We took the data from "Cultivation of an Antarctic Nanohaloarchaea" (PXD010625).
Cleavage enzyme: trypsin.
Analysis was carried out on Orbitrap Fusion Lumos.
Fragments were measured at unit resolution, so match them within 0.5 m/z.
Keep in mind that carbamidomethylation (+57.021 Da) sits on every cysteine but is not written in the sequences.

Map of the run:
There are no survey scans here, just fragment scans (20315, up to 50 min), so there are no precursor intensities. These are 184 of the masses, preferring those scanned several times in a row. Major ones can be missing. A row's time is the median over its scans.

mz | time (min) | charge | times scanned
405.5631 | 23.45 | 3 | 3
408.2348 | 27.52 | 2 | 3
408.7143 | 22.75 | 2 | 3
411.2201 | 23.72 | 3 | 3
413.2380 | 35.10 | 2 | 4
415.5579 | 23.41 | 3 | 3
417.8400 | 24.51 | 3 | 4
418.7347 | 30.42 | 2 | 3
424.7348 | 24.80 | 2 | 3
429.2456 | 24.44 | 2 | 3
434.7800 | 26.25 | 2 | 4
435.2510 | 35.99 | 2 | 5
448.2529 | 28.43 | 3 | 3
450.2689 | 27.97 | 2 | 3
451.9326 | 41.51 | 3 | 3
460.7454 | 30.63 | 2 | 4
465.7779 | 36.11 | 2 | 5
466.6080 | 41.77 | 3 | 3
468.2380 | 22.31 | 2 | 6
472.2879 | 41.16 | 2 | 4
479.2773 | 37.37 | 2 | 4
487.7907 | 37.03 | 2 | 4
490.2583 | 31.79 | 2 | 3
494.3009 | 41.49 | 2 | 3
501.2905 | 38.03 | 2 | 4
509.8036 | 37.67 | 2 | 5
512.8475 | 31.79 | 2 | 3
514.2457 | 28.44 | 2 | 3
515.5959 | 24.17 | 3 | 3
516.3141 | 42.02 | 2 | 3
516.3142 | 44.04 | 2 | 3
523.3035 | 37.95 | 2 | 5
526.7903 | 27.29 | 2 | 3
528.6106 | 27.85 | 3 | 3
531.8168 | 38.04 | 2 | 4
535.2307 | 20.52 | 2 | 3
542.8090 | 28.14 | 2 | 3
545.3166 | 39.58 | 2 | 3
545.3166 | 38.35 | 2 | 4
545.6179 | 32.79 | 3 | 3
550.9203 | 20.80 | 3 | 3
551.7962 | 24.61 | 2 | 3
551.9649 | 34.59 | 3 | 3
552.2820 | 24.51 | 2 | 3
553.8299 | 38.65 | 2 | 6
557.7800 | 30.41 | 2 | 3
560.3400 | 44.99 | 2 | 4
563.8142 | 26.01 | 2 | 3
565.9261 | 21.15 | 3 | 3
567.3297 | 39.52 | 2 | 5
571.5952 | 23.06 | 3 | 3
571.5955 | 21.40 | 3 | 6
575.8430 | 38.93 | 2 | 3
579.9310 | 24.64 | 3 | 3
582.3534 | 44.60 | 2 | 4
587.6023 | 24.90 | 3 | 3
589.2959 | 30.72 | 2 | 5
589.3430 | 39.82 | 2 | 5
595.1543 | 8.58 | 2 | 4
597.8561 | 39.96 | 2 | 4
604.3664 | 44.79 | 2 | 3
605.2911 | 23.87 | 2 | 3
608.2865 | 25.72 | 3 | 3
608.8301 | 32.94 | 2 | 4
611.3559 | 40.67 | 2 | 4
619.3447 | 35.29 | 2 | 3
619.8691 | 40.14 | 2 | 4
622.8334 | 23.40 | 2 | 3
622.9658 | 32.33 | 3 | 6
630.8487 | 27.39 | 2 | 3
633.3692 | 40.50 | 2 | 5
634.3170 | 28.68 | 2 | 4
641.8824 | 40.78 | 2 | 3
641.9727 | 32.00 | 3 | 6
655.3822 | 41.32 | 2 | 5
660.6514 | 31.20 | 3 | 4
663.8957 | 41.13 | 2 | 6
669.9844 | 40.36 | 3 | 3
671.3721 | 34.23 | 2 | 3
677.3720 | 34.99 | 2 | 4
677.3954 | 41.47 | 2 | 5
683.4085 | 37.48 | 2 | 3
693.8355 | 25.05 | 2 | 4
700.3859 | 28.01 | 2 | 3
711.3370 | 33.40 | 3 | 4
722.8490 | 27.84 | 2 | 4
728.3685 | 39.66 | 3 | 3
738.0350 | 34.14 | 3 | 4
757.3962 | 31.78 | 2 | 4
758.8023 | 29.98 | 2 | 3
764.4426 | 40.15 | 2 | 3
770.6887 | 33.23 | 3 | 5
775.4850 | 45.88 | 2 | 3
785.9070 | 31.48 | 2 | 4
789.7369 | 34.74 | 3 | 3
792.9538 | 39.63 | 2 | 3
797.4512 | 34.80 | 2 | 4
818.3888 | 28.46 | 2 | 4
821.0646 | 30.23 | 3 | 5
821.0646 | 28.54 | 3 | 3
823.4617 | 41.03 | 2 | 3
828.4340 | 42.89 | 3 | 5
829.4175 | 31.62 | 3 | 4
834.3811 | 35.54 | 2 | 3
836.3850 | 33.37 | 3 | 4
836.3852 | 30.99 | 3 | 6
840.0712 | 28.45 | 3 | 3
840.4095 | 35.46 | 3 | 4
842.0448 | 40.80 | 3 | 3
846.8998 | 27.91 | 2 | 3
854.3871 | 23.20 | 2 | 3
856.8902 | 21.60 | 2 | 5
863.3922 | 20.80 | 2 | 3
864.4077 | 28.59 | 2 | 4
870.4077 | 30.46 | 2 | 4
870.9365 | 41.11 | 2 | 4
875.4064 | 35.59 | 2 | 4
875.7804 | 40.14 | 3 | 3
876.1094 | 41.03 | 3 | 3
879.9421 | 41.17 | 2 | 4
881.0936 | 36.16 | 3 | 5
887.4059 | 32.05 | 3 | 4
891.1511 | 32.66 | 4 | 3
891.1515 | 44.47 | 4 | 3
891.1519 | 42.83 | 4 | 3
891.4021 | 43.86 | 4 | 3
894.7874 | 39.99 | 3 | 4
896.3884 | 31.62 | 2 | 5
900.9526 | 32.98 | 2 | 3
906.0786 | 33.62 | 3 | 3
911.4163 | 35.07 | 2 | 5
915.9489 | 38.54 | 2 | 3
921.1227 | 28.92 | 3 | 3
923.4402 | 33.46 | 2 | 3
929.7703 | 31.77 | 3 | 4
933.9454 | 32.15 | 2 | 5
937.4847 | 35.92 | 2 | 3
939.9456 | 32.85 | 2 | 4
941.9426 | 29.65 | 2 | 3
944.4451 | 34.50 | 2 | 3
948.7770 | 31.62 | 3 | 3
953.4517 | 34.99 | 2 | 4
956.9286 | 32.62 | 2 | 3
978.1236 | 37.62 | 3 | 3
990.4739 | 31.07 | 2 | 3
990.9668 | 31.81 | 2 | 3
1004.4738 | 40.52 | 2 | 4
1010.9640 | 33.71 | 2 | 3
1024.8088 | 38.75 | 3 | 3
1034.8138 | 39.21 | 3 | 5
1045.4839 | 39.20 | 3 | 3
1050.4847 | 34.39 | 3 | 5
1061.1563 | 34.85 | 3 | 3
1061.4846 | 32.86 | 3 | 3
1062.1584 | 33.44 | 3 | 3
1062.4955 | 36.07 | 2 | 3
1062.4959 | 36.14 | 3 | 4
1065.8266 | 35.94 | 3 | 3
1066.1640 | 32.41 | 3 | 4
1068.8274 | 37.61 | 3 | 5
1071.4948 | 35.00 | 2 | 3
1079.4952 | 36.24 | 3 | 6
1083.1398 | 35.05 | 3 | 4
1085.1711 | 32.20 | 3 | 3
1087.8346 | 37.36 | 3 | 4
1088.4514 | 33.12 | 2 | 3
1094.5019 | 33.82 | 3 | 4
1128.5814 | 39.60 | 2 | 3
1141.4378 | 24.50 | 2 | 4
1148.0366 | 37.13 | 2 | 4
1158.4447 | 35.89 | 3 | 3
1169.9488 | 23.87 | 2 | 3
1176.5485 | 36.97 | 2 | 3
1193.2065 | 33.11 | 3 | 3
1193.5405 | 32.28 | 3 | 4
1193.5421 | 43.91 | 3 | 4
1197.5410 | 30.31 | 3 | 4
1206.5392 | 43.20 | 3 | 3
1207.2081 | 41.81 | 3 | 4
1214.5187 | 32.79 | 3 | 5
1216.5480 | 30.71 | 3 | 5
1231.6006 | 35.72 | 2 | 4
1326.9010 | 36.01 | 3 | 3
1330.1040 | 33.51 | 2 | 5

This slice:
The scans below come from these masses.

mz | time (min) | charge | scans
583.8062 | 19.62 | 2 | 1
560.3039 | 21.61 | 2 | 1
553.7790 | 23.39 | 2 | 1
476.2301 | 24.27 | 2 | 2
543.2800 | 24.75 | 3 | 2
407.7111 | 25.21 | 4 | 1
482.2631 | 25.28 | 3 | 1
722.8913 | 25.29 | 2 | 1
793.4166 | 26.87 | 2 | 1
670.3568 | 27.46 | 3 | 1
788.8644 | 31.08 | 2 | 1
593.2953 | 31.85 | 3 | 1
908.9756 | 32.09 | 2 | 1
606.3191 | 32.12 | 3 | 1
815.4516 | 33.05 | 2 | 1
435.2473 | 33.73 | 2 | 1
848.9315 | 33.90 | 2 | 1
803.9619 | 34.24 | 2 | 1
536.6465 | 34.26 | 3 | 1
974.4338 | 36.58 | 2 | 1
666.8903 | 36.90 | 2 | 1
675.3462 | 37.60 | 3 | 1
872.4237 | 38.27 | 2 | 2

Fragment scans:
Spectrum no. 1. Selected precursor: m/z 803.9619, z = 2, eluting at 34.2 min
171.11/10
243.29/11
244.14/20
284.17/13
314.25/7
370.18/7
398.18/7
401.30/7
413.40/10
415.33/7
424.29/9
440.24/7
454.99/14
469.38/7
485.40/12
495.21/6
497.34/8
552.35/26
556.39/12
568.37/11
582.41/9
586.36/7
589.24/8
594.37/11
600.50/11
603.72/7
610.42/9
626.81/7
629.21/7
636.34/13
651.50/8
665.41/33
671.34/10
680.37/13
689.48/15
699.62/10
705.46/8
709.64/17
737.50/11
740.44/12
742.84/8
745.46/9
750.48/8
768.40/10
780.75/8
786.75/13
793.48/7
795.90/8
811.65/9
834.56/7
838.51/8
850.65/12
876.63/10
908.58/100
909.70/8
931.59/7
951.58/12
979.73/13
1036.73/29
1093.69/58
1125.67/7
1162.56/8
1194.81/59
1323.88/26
Sequence: VALETGGAPAALAAGIPK
How sure: almost certain
Explained peaks: {"b2": 171.11, "y2": 244.14, "b3": 284.17, "b4": 413.40, "y10++": 454.99, "y5": 485.40, "b5-NH3": 497.34, "y6": 556.39, "a7": 600.50, "b7-H2O": 610.42, "y7-H2O": 651.50, "a8": 671.34, "b8": 699.62, "y8": 740.44, "y9-H2O": 793.48, "y9": 811.65, "y10": 908.58, "y10 isotope": 909.70, "y11": 979.73, "y12": 1036.73, "y13": 1093.69, "y14": 1194.81, "y15": 1323.88}

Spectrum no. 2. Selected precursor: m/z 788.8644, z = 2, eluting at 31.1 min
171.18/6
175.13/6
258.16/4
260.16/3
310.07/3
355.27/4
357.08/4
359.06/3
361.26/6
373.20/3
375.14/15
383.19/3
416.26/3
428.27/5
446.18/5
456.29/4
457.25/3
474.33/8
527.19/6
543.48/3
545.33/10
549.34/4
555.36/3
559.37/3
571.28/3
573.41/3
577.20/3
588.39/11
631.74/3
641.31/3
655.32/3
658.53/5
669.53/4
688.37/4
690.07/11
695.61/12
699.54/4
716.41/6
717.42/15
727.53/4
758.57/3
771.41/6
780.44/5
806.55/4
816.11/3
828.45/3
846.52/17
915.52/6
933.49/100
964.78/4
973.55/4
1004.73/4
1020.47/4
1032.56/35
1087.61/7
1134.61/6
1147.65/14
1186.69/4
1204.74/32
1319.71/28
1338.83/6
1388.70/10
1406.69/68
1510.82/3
Sequence: AVSDGDVSEENLWR
How sure: almost certain
Explained peaks: {"b2": 171.18, "y1": 175.13, "b3": 258.16, "b4-H2O": 355.27, "y2": 361.26, "b4": 373.20, "y3-H2O": 456.29, "y3": 474.33, "b6-H2O": 527.19, "b6": 545.33, "y4-NH3": 571.28, "y4": 588.39, "y5": 717.42, "y6-H2O": 828.45, "y6": 846.52, "y7-H2O": 915.52, "y7": 933.49, "y8": 1032.56, "y9": 1147.65, "y10-H2O": 1186.69, "y10": 1204.74, "y11": 1319.71, "y12-H2O": 1388.70, "y12": 1406.69}

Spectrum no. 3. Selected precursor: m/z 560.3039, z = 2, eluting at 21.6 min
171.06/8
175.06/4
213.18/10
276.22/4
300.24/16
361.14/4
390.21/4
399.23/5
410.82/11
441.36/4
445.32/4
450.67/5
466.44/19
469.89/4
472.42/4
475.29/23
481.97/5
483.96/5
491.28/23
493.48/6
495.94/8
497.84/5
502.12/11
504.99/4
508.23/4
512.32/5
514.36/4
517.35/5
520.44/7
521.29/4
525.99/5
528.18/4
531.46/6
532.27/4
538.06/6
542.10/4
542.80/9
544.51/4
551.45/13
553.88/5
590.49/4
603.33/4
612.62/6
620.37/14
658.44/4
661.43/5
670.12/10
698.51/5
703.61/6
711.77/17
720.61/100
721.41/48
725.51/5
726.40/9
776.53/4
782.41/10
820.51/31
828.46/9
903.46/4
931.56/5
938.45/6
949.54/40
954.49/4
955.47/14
Sequence: GIEVTESKTR
How sure: almost certain
Explained peaks: {"b2": 171.06, "y1": 175.06, "y2": 276.22, "b3": 300.24, "b4": 399.23, "y7++": 410.82, "y8-H2O++": 466.44, "y8++": 475.29, "y4": 491.28, "p-H2O++": 551.45, "y5-NH3": 603.33, "y5": 620.37, "y6": 721.41, "y7": 820.51, "y8-H2O": 931.56, "y8": 949.54}

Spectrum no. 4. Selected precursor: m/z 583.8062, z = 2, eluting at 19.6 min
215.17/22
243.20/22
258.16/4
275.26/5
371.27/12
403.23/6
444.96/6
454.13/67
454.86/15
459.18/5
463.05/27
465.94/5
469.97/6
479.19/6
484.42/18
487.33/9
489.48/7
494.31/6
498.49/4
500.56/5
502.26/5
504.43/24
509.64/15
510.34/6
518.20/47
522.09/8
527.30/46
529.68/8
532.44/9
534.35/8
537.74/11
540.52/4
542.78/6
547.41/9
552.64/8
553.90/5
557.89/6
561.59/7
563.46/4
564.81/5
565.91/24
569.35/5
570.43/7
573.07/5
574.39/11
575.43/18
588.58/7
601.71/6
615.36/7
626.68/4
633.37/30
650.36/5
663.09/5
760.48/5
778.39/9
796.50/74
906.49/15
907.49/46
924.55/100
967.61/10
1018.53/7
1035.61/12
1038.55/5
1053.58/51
Sequence: IEQYETQKK
How sure: almost certain
Explained peaks: {"a2": 215.17, "b2": 243.20, "y2-NH3": 258.16, "y2": 275.26, "b3": 371.27, "y3": 403.23, "y7++": 463.05, "y4-NH3": 487.33, "y4": 504.43, "y8++": 527.30, "b4": 534.35, "y5-H2O": 615.36, "y5": 633.37, "y6-H2O": 778.39, "y6": 796.50, "y7-H2O": 906.49, "y7-NH3": 907.49, "y7": 924.55, "y8-H2O": 1035.61, "y8": 1053.58}

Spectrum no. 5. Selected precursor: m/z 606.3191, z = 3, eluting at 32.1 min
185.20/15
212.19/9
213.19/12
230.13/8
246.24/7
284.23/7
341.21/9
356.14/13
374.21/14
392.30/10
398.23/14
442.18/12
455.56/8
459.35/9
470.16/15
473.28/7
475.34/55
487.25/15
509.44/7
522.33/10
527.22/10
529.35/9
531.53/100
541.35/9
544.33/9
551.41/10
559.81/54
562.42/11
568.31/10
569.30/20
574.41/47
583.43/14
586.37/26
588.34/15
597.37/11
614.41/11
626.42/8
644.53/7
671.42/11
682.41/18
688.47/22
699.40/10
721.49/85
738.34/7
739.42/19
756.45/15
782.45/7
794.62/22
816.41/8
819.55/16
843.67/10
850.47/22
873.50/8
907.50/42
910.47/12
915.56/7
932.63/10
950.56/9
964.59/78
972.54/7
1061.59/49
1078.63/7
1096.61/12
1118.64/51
Sequence: IVDNSGIGPGGEFVTQVK
How sure: almost certain
Explained peaks: {"a2": 185.20, "b2": 213.19, "y2": 246.24, "y3": 374.21, "b4": 442.18, "y4": 475.34, "b5": 529.35, "y10++": 531.53, "y11++": 559.81, "b6-H2O": 568.31, "b6-NH3": 569.30, "y5": 574.41, "b6": 586.37, "a7": 671.42, "b7-NH3": 682.41, "y14++": 688.47, "b7": 699.40, "y6": 721.49, "b8-H2O": 738.34, "b8-NH3": 739.42, "b8": 756.45, "y17-H2O++": 843.67, "y7": 850.47, "y8": 907.50, "b10": 910.47, "y9": 964.59, "y10": 1061.59, "b12-H2O": 1078.63, "b12": 1096.61, "y11": 1118.64}

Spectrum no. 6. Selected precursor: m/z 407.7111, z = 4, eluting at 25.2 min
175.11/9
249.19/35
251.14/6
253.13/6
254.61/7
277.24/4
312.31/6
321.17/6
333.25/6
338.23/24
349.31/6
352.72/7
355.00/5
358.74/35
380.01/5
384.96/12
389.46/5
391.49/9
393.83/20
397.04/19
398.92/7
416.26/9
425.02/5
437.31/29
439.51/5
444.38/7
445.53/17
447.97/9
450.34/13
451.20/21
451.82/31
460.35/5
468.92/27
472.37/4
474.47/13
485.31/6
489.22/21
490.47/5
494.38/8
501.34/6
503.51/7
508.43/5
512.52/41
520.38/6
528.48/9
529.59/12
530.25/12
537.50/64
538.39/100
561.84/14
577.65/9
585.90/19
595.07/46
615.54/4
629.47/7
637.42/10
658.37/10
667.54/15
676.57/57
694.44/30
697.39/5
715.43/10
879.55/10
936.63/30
Sequence: YIYDHGGKGVTVYR
How sure: almost certain
Explained peaks: {"y1": 175.11, "a2": 249.19, "b2": 277.24, "y2-NH3": 321.17, "y2": 338.23, "y10+++": 358.74, "y11+++": 397.04, "y3": 437.31, "y9++": 468.92, "y13+++": 489.22, "y4-H2O": 520.38, "y10-H2O++": 528.48, "y10++": 537.50, "y4": 538.39, "y11-H2O++": 585.90, "y11++": 595.07, "y5": 637.42, "y12-H2O++": 667.54, "y12++": 676.57, "y6": 694.44, "y8": 879.55, "y9": 936.63}

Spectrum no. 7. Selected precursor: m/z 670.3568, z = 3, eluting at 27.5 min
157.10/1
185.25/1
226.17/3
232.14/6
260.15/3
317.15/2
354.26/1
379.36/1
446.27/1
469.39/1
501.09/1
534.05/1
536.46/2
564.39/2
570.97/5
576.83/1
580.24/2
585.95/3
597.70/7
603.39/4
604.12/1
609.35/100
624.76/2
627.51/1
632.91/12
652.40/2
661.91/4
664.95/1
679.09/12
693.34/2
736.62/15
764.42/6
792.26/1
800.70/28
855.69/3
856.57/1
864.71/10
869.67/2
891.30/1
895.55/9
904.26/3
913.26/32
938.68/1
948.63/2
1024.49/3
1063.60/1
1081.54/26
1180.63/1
Sequence: LAPQKDWVANEPDRLTR
How sure: almost certain
Explained peaks: {"y10++": 585.95, "y15+++": 609.35, "y16+++": 632.91, "y11++": 679.09, "y12++": 736.62, "y13++": 800.70, "y14-H2O++": 855.69, "y14++": 864.71, "y15++": 913.26}

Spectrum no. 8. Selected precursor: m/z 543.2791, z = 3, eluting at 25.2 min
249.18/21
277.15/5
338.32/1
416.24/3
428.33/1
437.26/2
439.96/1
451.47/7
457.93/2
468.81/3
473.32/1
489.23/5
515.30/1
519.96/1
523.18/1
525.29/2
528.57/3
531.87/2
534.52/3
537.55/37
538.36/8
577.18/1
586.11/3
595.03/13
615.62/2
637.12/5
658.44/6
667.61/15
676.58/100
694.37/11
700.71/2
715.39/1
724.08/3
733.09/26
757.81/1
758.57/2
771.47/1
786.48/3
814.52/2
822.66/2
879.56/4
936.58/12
Same neutral mass as scan 6, in a different charge state and at about the same time. Shared peaks include that scan's b2, y6, y8, y9, y9++, y11++ and y12++.
Sequence: YIYDHGGKGVTVYR
How sure: almost certain
Explained peaks: {"a2": 249.18, "b2": 277.15, "y9++": 468.81, "y11++": 595.03, "y12-H2O++": 667.61, "y12++": 676.58, "y6": 694.37, "y13-H2O++": 724.08, "y13++": 733.09, "y8": 879.56, "y9": 936.58}

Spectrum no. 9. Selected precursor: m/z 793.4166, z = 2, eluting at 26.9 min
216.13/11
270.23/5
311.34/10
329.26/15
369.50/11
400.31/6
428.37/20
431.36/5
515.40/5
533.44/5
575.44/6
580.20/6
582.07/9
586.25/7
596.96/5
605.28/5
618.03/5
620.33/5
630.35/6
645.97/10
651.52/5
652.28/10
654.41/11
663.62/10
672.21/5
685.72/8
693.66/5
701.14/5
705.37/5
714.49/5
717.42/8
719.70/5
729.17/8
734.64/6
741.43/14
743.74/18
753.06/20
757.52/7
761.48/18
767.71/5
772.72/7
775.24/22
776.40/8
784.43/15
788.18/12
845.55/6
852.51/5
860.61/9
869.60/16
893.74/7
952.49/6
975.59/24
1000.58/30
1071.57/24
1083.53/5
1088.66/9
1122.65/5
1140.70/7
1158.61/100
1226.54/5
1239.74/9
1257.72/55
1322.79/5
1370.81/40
Sequence: SKLVSAMQSGSYTVK
How sure: almost certain
Explained peaks: {"b2": 216.13, "b3-H2O": 311.34, "b3": 329.26, "a4": 400.31, "b4": 428.37, "b5": 515.40, "y6": 654.41, "b7": 717.42, "y7": 741.43, "p-H2O++": 784.43, "b8": 845.55, "y8-NH3": 852.51, "y8": 869.60, "y9": 1000.58, "y10": 1071.57, "y11-H2O": 1140.70, "y11": 1158.61, "b12": 1239.74, "y12": 1257.72, "b13-H2O": 1322.79, "y13": 1370.81}

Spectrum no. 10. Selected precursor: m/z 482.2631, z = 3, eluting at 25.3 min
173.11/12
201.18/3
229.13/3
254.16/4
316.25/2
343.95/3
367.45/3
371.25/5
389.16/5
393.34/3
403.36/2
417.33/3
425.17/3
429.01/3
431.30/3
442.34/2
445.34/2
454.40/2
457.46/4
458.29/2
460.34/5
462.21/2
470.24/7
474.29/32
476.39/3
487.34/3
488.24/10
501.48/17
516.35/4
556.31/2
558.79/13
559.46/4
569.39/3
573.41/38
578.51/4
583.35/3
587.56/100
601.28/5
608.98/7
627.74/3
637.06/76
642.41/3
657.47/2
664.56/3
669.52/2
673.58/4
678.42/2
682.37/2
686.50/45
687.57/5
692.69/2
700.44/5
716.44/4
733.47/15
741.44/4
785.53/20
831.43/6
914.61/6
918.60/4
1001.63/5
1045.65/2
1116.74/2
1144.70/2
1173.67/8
Sequence: ATVGDSEVLVGNRK
How sure: almost certain
Explained peaks: {"b2": 173.11, "b3-H2O": 254.16, "b8-H2O++": 371.25, "y7++": 393.34, "y3": 417.33, "y4": 474.29, "y9++": 501.48, "y10++": 558.79, "y5": 573.41, "y11++": 587.56, "y12++": 637.06, "y6": 686.50, "y7": 785.53, "y8": 914.61, "y9": 1001.63, "y10": 1116.74, "y11": 1173.67}

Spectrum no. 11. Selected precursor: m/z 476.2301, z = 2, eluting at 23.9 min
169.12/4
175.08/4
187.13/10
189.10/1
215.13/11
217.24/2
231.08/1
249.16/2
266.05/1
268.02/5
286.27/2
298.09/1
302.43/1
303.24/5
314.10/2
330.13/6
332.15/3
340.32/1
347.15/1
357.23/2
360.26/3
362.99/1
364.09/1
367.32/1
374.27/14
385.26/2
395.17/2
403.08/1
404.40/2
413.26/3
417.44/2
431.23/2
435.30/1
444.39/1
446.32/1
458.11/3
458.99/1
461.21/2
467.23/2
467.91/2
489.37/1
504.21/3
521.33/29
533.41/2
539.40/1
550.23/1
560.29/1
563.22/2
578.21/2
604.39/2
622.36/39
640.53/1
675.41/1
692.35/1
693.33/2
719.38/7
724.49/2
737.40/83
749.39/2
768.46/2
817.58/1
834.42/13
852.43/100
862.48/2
Sequence: VDDTFAQR
How sure: almost certain
Explained peaks: {"y1": 175.08, "a2": 187.13, "b2": 215.13, "y2-NH3": 286.27, "y2": 303.24, "b3": 330.13, "y3-NH3": 357.23, "y6-H2O++": 360.26, "y3": 374.27, "b4-H2O": 413.26, "b4": 431.23, "y4-NH3": 504.21, "y4": 521.33, "b5": 578.21, "y5-H2O": 604.39, "y5": 622.36, "y6-H2O": 719.38, "y6": 737.40, "a7": 749.39, "y7-H2O": 834.42, "y7": 852.43}

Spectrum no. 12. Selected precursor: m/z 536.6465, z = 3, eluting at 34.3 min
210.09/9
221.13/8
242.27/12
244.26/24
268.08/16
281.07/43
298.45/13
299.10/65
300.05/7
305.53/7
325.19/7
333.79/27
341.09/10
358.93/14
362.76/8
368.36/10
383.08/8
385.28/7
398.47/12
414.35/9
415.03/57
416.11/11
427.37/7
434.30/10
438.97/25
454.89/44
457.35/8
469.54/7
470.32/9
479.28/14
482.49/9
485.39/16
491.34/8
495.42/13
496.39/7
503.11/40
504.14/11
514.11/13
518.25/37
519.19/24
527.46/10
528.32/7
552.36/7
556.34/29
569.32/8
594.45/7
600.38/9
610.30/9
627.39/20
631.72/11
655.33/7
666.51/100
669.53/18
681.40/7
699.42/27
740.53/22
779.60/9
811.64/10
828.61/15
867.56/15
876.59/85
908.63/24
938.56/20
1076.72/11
Sequence: VALETGGAPAALAAGIPK as its M+1 isotope
How sure: almost certain
Explained peaks: {"y2": 244.26, "a4": 385.28, "y4": 414.35, "b10++": 434.30, "y10++": 454.89, "y5": 485.39, "y6": 556.34, "a7": 600.38, "b7-H2O": 610.30, "y7": 669.53, "b8-H2O": 681.40, "b8": 699.42, "y8": 740.53, "y9": 811.64, "b10": 867.56, "y10": 908.63, "b11": 938.56, "y13-NH3": 1076.72}

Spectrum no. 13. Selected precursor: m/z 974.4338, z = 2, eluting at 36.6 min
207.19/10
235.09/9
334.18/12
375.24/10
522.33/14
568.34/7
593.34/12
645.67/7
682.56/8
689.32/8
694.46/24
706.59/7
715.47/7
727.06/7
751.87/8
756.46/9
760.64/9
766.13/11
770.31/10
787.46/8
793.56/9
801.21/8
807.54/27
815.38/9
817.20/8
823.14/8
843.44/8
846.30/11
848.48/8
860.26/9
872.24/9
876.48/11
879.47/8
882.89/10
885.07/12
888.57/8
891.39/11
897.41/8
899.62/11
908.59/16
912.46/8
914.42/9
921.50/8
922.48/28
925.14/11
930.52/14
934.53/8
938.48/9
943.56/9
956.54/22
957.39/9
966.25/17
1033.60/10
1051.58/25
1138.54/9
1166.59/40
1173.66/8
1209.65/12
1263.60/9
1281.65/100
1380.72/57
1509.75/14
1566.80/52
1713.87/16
Sequence: AYFGEVDDEDLTAFAER
How sure: almost certain
Explained peaks: {"a2": 207.19, "b2": 235.09, "y3": 375.24, "y4": 522.33, "b5": 568.34, "y5": 593.34, "y6": 694.46, "y7": 807.54, "y15-H2O++": 848.48, "b8-H2O": 879.47, "b8": 897.41, "y8": 922.48, "y9-H2O": 1033.60, "y9": 1051.58, "y10": 1166.59, "y11-H2O": 1263.60, "y11": 1281.65, "y12": 1380.72, "y13": 1509.75, "y14": 1566.80, "y15": 1713.87}

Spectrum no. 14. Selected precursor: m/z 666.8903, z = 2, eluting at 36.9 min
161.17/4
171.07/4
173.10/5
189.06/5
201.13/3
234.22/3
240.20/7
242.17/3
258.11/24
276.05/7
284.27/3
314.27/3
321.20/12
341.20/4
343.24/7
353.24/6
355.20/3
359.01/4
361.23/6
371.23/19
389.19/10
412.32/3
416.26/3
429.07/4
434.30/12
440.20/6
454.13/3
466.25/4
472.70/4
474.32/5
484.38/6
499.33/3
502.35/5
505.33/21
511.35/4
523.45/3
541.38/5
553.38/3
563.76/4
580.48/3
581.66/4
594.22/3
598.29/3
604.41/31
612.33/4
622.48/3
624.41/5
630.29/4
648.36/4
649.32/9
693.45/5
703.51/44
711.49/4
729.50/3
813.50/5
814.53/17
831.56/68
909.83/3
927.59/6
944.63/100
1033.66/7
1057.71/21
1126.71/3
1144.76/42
Sequence: STSILQVVALSSK
How sure: almost certain
Explained peaks: {"a2": 161.17, "b2-H2O": 171.07, "b2": 189.06, "y2": 234.22, "b3-H2O": 258.11, "y3": 321.20, "a4": 361.23, "b4-H2O": 371.23, "b4": 389.19, "y4": 434.30, "a5": 474.32, "b5-H2O": 484.38, "b5": 502.35, "y5": 505.33, "y6": 604.41, "b6-H2O": 612.33, "b6": 630.29, "y7": 703.51, "b7-H2O": 711.49, "b7": 729.50, "y8-H2O": 813.50, "y8-NH3": 814.53, "y8": 831.56, "y9-NH3": 927.59, "y9": 944.63, "y10": 1057.71, "y11-H2O": 1126.71, "y11": 1144.76}

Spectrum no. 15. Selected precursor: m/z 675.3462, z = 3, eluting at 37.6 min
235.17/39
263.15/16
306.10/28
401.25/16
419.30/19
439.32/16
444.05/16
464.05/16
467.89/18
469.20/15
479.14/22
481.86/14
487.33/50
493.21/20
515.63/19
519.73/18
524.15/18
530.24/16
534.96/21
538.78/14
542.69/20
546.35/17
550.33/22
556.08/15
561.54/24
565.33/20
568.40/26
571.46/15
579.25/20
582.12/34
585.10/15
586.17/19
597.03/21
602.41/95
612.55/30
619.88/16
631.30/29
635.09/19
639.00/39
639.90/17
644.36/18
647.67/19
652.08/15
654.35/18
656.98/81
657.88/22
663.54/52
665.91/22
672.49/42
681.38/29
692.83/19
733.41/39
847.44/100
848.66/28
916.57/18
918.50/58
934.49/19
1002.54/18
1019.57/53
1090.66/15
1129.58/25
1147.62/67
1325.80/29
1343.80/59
Sequence: VYSFALPVGATANMDGAAIR
How sure: almost certain
Explained peaks: {"a2": 235.17, "b2": 263.15, "y5": 487.33, "b5-H2O": 550.33, "y12-H2O++": 565.33, "b5": 568.40, "y6": 602.41, "y14-H2O++ or b6-H2O": 663.54, "y14++": 672.49, "b6": 681.38, "y7": 733.41, "y8": 847.44, "b9-H2O or b19-H2O++": 916.57, "y9": 918.50, "b9": 934.49, "y10-NH3": 1002.54, "y10": 1019.57, "y11": 1090.66, "y12-H2O": 1129.58, "y12": 1147.62, "y14": 1343.80}

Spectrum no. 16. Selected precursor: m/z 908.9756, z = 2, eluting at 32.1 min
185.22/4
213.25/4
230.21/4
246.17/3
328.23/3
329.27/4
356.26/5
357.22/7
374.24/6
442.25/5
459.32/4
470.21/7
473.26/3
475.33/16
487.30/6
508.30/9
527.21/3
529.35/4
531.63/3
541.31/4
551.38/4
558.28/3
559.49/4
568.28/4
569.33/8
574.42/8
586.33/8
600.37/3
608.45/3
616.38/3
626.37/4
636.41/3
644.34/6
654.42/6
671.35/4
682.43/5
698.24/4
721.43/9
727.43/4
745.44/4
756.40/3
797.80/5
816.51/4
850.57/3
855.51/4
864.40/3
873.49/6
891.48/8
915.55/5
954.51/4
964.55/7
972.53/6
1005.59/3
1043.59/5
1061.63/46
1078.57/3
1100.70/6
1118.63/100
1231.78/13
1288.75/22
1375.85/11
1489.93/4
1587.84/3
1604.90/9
The same neutral mass as scan 5, in a different charge state and at about the same time. Recurring here: that scan's y3, y4, y5, y6, y7, y9, y10 and y11.
Sequence: IVDNSGIGPGGEFVTQVK
How sure: almost certain
Explained peaks: {"a2": 185.22, "b2": 213.25, "y2": 246.17, "b3": 328.23, "y3-H2O": 356.26, "y3-NH3": 357.22, "y3": 374.24, "b4": 442.25, "y4": 475.33, "b5": 529.35, "a6": 558.28, "b6-H2O": 568.28, "b6-NH3": 569.33, "y5": 574.42, "b6": 586.33, "y12++": 616.38, "a7": 671.35, "b7-NH3": 682.43, "y6": 721.43, "y15++": 745.44, "b8": 756.40, "y7": 850.57, "y9": 964.55, "y10-H2O": 1043.59, "y10": 1061.63, "b12-H2O": 1078.57, "y11-H2O": 1100.70, "y11": 1118.63, "y12": 1231.78, "y13": 1288.75, "y14": 1375.85, "y15": 1489.93, "y16-NH3": 1587.84, "y16": 1604.90}

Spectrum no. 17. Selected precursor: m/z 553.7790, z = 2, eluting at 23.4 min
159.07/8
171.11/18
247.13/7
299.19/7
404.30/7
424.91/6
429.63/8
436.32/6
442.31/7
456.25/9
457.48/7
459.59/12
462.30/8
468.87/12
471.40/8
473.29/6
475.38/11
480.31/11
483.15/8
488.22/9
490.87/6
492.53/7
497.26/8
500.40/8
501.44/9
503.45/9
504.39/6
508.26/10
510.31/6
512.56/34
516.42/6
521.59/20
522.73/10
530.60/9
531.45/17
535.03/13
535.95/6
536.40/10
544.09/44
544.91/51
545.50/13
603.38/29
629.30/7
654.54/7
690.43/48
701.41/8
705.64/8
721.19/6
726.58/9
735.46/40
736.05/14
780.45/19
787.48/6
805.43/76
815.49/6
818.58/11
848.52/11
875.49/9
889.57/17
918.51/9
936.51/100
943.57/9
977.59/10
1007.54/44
Sequence: no confident match

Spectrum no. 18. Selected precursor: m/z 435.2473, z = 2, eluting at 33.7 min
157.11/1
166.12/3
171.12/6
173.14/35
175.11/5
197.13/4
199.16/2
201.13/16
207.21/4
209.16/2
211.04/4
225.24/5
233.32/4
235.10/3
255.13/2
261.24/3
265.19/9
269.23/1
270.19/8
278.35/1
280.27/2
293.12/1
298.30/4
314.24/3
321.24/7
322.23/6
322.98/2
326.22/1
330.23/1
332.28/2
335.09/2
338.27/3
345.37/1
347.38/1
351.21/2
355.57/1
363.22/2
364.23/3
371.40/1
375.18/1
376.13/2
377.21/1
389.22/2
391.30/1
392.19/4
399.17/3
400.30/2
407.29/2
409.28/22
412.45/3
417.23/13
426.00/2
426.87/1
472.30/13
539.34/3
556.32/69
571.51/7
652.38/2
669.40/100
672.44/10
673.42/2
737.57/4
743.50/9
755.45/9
Sequence: SLLFAYR
How sure: almost certain
Explained peaks: {"a2": 173.14, "y1": 175.11, "b2": 201.13, "b3": 314.24, "y2-NH3": 321.24, "y2": 338.27, "y3-NH3": 392.19, "y3": 409.28, "y4-NH3": 539.34, "y4": 556.32, "y5-NH3": 652.38, "y5": 669.40}

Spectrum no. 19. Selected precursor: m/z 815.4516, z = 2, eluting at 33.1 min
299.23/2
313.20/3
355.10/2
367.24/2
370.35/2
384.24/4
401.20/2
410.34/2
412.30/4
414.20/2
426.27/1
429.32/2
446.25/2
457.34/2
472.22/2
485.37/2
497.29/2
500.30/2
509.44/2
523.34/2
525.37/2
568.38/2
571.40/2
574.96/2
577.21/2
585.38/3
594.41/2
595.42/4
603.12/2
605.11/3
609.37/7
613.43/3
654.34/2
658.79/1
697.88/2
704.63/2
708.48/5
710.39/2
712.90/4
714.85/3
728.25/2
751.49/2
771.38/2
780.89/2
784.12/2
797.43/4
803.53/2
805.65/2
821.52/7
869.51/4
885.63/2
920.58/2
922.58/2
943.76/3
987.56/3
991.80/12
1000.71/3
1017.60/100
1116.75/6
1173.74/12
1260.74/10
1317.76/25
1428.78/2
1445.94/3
Sequence: LAQGSGVPVLVYSSPR
How sure: almost certain
Explained peaks: {"b3": 313.20, "b6-NH3": 497.29, "a7": 585.38, "b7-H2O": 595.42, "y5": 609.37, "b7": 613.43, "y6": 708.48, "y7": 821.52, "y8": 920.58, "b10": 922.58, "y9-NH3": 1000.71, "y9": 1017.60, "y10": 1116.75, "y11": 1173.74, "y12": 1260.74, "y13": 1317.76, "y14-NH3": 1428.78, "y14": 1445.94}

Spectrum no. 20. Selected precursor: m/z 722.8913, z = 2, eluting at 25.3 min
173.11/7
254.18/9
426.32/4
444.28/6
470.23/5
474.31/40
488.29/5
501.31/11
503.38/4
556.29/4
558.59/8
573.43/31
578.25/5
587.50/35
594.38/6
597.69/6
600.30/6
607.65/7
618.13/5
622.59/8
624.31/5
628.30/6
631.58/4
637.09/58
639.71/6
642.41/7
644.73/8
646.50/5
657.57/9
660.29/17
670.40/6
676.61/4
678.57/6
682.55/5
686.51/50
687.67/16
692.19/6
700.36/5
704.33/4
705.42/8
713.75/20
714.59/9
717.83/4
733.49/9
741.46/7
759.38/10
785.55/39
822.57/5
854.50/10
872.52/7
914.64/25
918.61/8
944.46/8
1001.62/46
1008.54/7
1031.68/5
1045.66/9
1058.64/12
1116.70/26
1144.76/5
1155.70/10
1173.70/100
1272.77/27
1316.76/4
Same neutral mass as scan 10, at another charge and at about the same time. Recurring here: that scan's y7, y8, y9, y9++, y10, y11, y11++ and y12++.
Sequence: ATVGDSEVLVGNRK
How sure: almost certain
Explained peaks: {"b2": 173.11, "b3-H2O": 254.18, "b5-H2O": 426.32, "b5": 444.28, "y4": 474.31, "y9++": 501.31, "a6": 503.38, "y5-NH3": 556.29, "y5": 573.43, "y11++": 587.50, "y12++": 637.09, "b7-H2O": 642.41, "b7": 660.29, "y6": 686.51, "y6 isotope": 687.67, "p-H2O++": 713.75, "b8-H2O": 741.46, "b8": 759.38, "y7": 785.55, "b9-H2O": 854.50, "b9": 872.52, "y8": 914.64, "y9": 1001.62, "y10": 1116.70, "y11-H2O": 1155.70, "y11": 1173.70, "y12": 1272.77}

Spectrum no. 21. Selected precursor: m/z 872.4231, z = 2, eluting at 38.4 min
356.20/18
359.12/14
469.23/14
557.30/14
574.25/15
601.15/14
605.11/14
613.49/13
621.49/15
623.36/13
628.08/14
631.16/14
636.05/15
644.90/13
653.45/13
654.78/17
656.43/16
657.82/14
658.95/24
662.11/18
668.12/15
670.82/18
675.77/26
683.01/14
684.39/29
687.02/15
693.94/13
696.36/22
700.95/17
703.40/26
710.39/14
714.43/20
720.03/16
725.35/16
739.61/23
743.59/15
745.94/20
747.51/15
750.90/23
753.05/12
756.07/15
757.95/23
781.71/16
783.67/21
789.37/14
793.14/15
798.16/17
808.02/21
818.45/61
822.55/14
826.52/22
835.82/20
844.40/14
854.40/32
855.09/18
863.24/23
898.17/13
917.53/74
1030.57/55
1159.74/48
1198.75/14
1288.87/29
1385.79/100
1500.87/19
Sequence: SGVDPEEIVDELQGTR
How sure: almost certain
Explained peaks: {"b4": 359.12, "a6 or y5-NH3": 557.30, "y5": 574.25, "y11++": 644.90, "b7-H2O": 696.36, "y6": 703.40, "b7": 714.43, "y7": 818.45, "y8": 917.53, "y9": 1030.57, "y10": 1159.74, "y11": 1288.87, "y12": 1385.79, "y13": 1500.87}

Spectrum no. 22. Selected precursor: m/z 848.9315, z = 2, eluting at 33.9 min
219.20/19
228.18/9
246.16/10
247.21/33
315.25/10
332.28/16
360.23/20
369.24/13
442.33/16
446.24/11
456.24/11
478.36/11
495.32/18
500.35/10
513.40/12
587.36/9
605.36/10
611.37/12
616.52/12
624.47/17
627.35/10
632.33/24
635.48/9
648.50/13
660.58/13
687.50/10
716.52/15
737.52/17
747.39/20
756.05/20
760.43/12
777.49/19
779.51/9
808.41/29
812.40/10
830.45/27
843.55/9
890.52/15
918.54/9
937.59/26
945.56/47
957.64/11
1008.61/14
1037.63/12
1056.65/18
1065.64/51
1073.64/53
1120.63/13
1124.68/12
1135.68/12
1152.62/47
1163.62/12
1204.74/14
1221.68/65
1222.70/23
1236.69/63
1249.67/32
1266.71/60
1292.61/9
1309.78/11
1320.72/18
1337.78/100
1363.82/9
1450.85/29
Sequence: VFLANSGAEALENAYK
How sure: almost certain
Explained peaks: {"a2": 219.20, "b2": 247.21, "a3": 332.28, "b3": 360.23, "y4-NH3": 478.36, "y4": 495.32, "y5": 624.47, "b6": 632.33, "y6": 737.52, "b8": 760.43, "y7": 808.41, "y8": 937.59, "y9": 1008.61, "b11-NH3": 1056.65, "y10": 1065.64, "b11": 1073.64, "y11-NH3": 1135.68, "y11": 1152.62, "y12-NH3": 1249.67, "y12": 1266.71, "y13-NH3": 1320.72, "y13": 1337.78, "y14": 1450.85}

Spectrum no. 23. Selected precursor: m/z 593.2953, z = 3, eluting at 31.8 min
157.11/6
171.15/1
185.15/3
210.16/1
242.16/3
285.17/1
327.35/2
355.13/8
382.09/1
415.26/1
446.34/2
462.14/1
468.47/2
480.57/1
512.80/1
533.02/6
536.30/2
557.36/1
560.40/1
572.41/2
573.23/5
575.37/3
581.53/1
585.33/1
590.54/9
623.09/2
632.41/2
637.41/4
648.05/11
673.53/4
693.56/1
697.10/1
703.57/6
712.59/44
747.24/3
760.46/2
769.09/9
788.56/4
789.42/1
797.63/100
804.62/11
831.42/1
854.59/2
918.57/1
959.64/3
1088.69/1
Sequence: no reliable match

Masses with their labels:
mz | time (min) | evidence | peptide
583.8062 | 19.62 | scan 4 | IEQYETQKK
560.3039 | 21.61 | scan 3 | GIEVTESKTR
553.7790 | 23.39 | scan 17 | no label
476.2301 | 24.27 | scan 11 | VDDTFAQR
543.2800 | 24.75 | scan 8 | YIYDHGGKGVTVYR
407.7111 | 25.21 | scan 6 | YIYDHGGKGVTVYR
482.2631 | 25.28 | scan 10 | ATVGDSEVLVGNRK
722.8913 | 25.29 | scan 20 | ATVGDSEVLVGNRK
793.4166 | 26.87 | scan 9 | SKLVSAMQSGSYTVK
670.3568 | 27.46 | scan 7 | LAPQKDWVANEPDRLTR
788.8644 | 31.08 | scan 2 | AVSDGDVSEENLWR
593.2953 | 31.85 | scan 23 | no label
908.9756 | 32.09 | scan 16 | IVDNSGIGPGGEFVTQVK
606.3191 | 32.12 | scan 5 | IVDNSGIGPGGEFVTQVK
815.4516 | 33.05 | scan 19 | LAQGSGVPVLVYSSPR
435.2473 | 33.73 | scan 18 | SLLFAYR
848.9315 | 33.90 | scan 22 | VFLANSGAEALENAYK
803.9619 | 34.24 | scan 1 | VALETGGAPAALAAGIPK
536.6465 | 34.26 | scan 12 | VALETGGAPAALAAGIPK as its M+1 isotope
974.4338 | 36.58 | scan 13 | AYFGEVDDEDLTAFAER
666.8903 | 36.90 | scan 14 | STSILQVVALSSK
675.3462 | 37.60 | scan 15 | VYSFALPVGATANMDGAAIR
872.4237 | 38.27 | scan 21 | SGVDPEEIVDELQGTR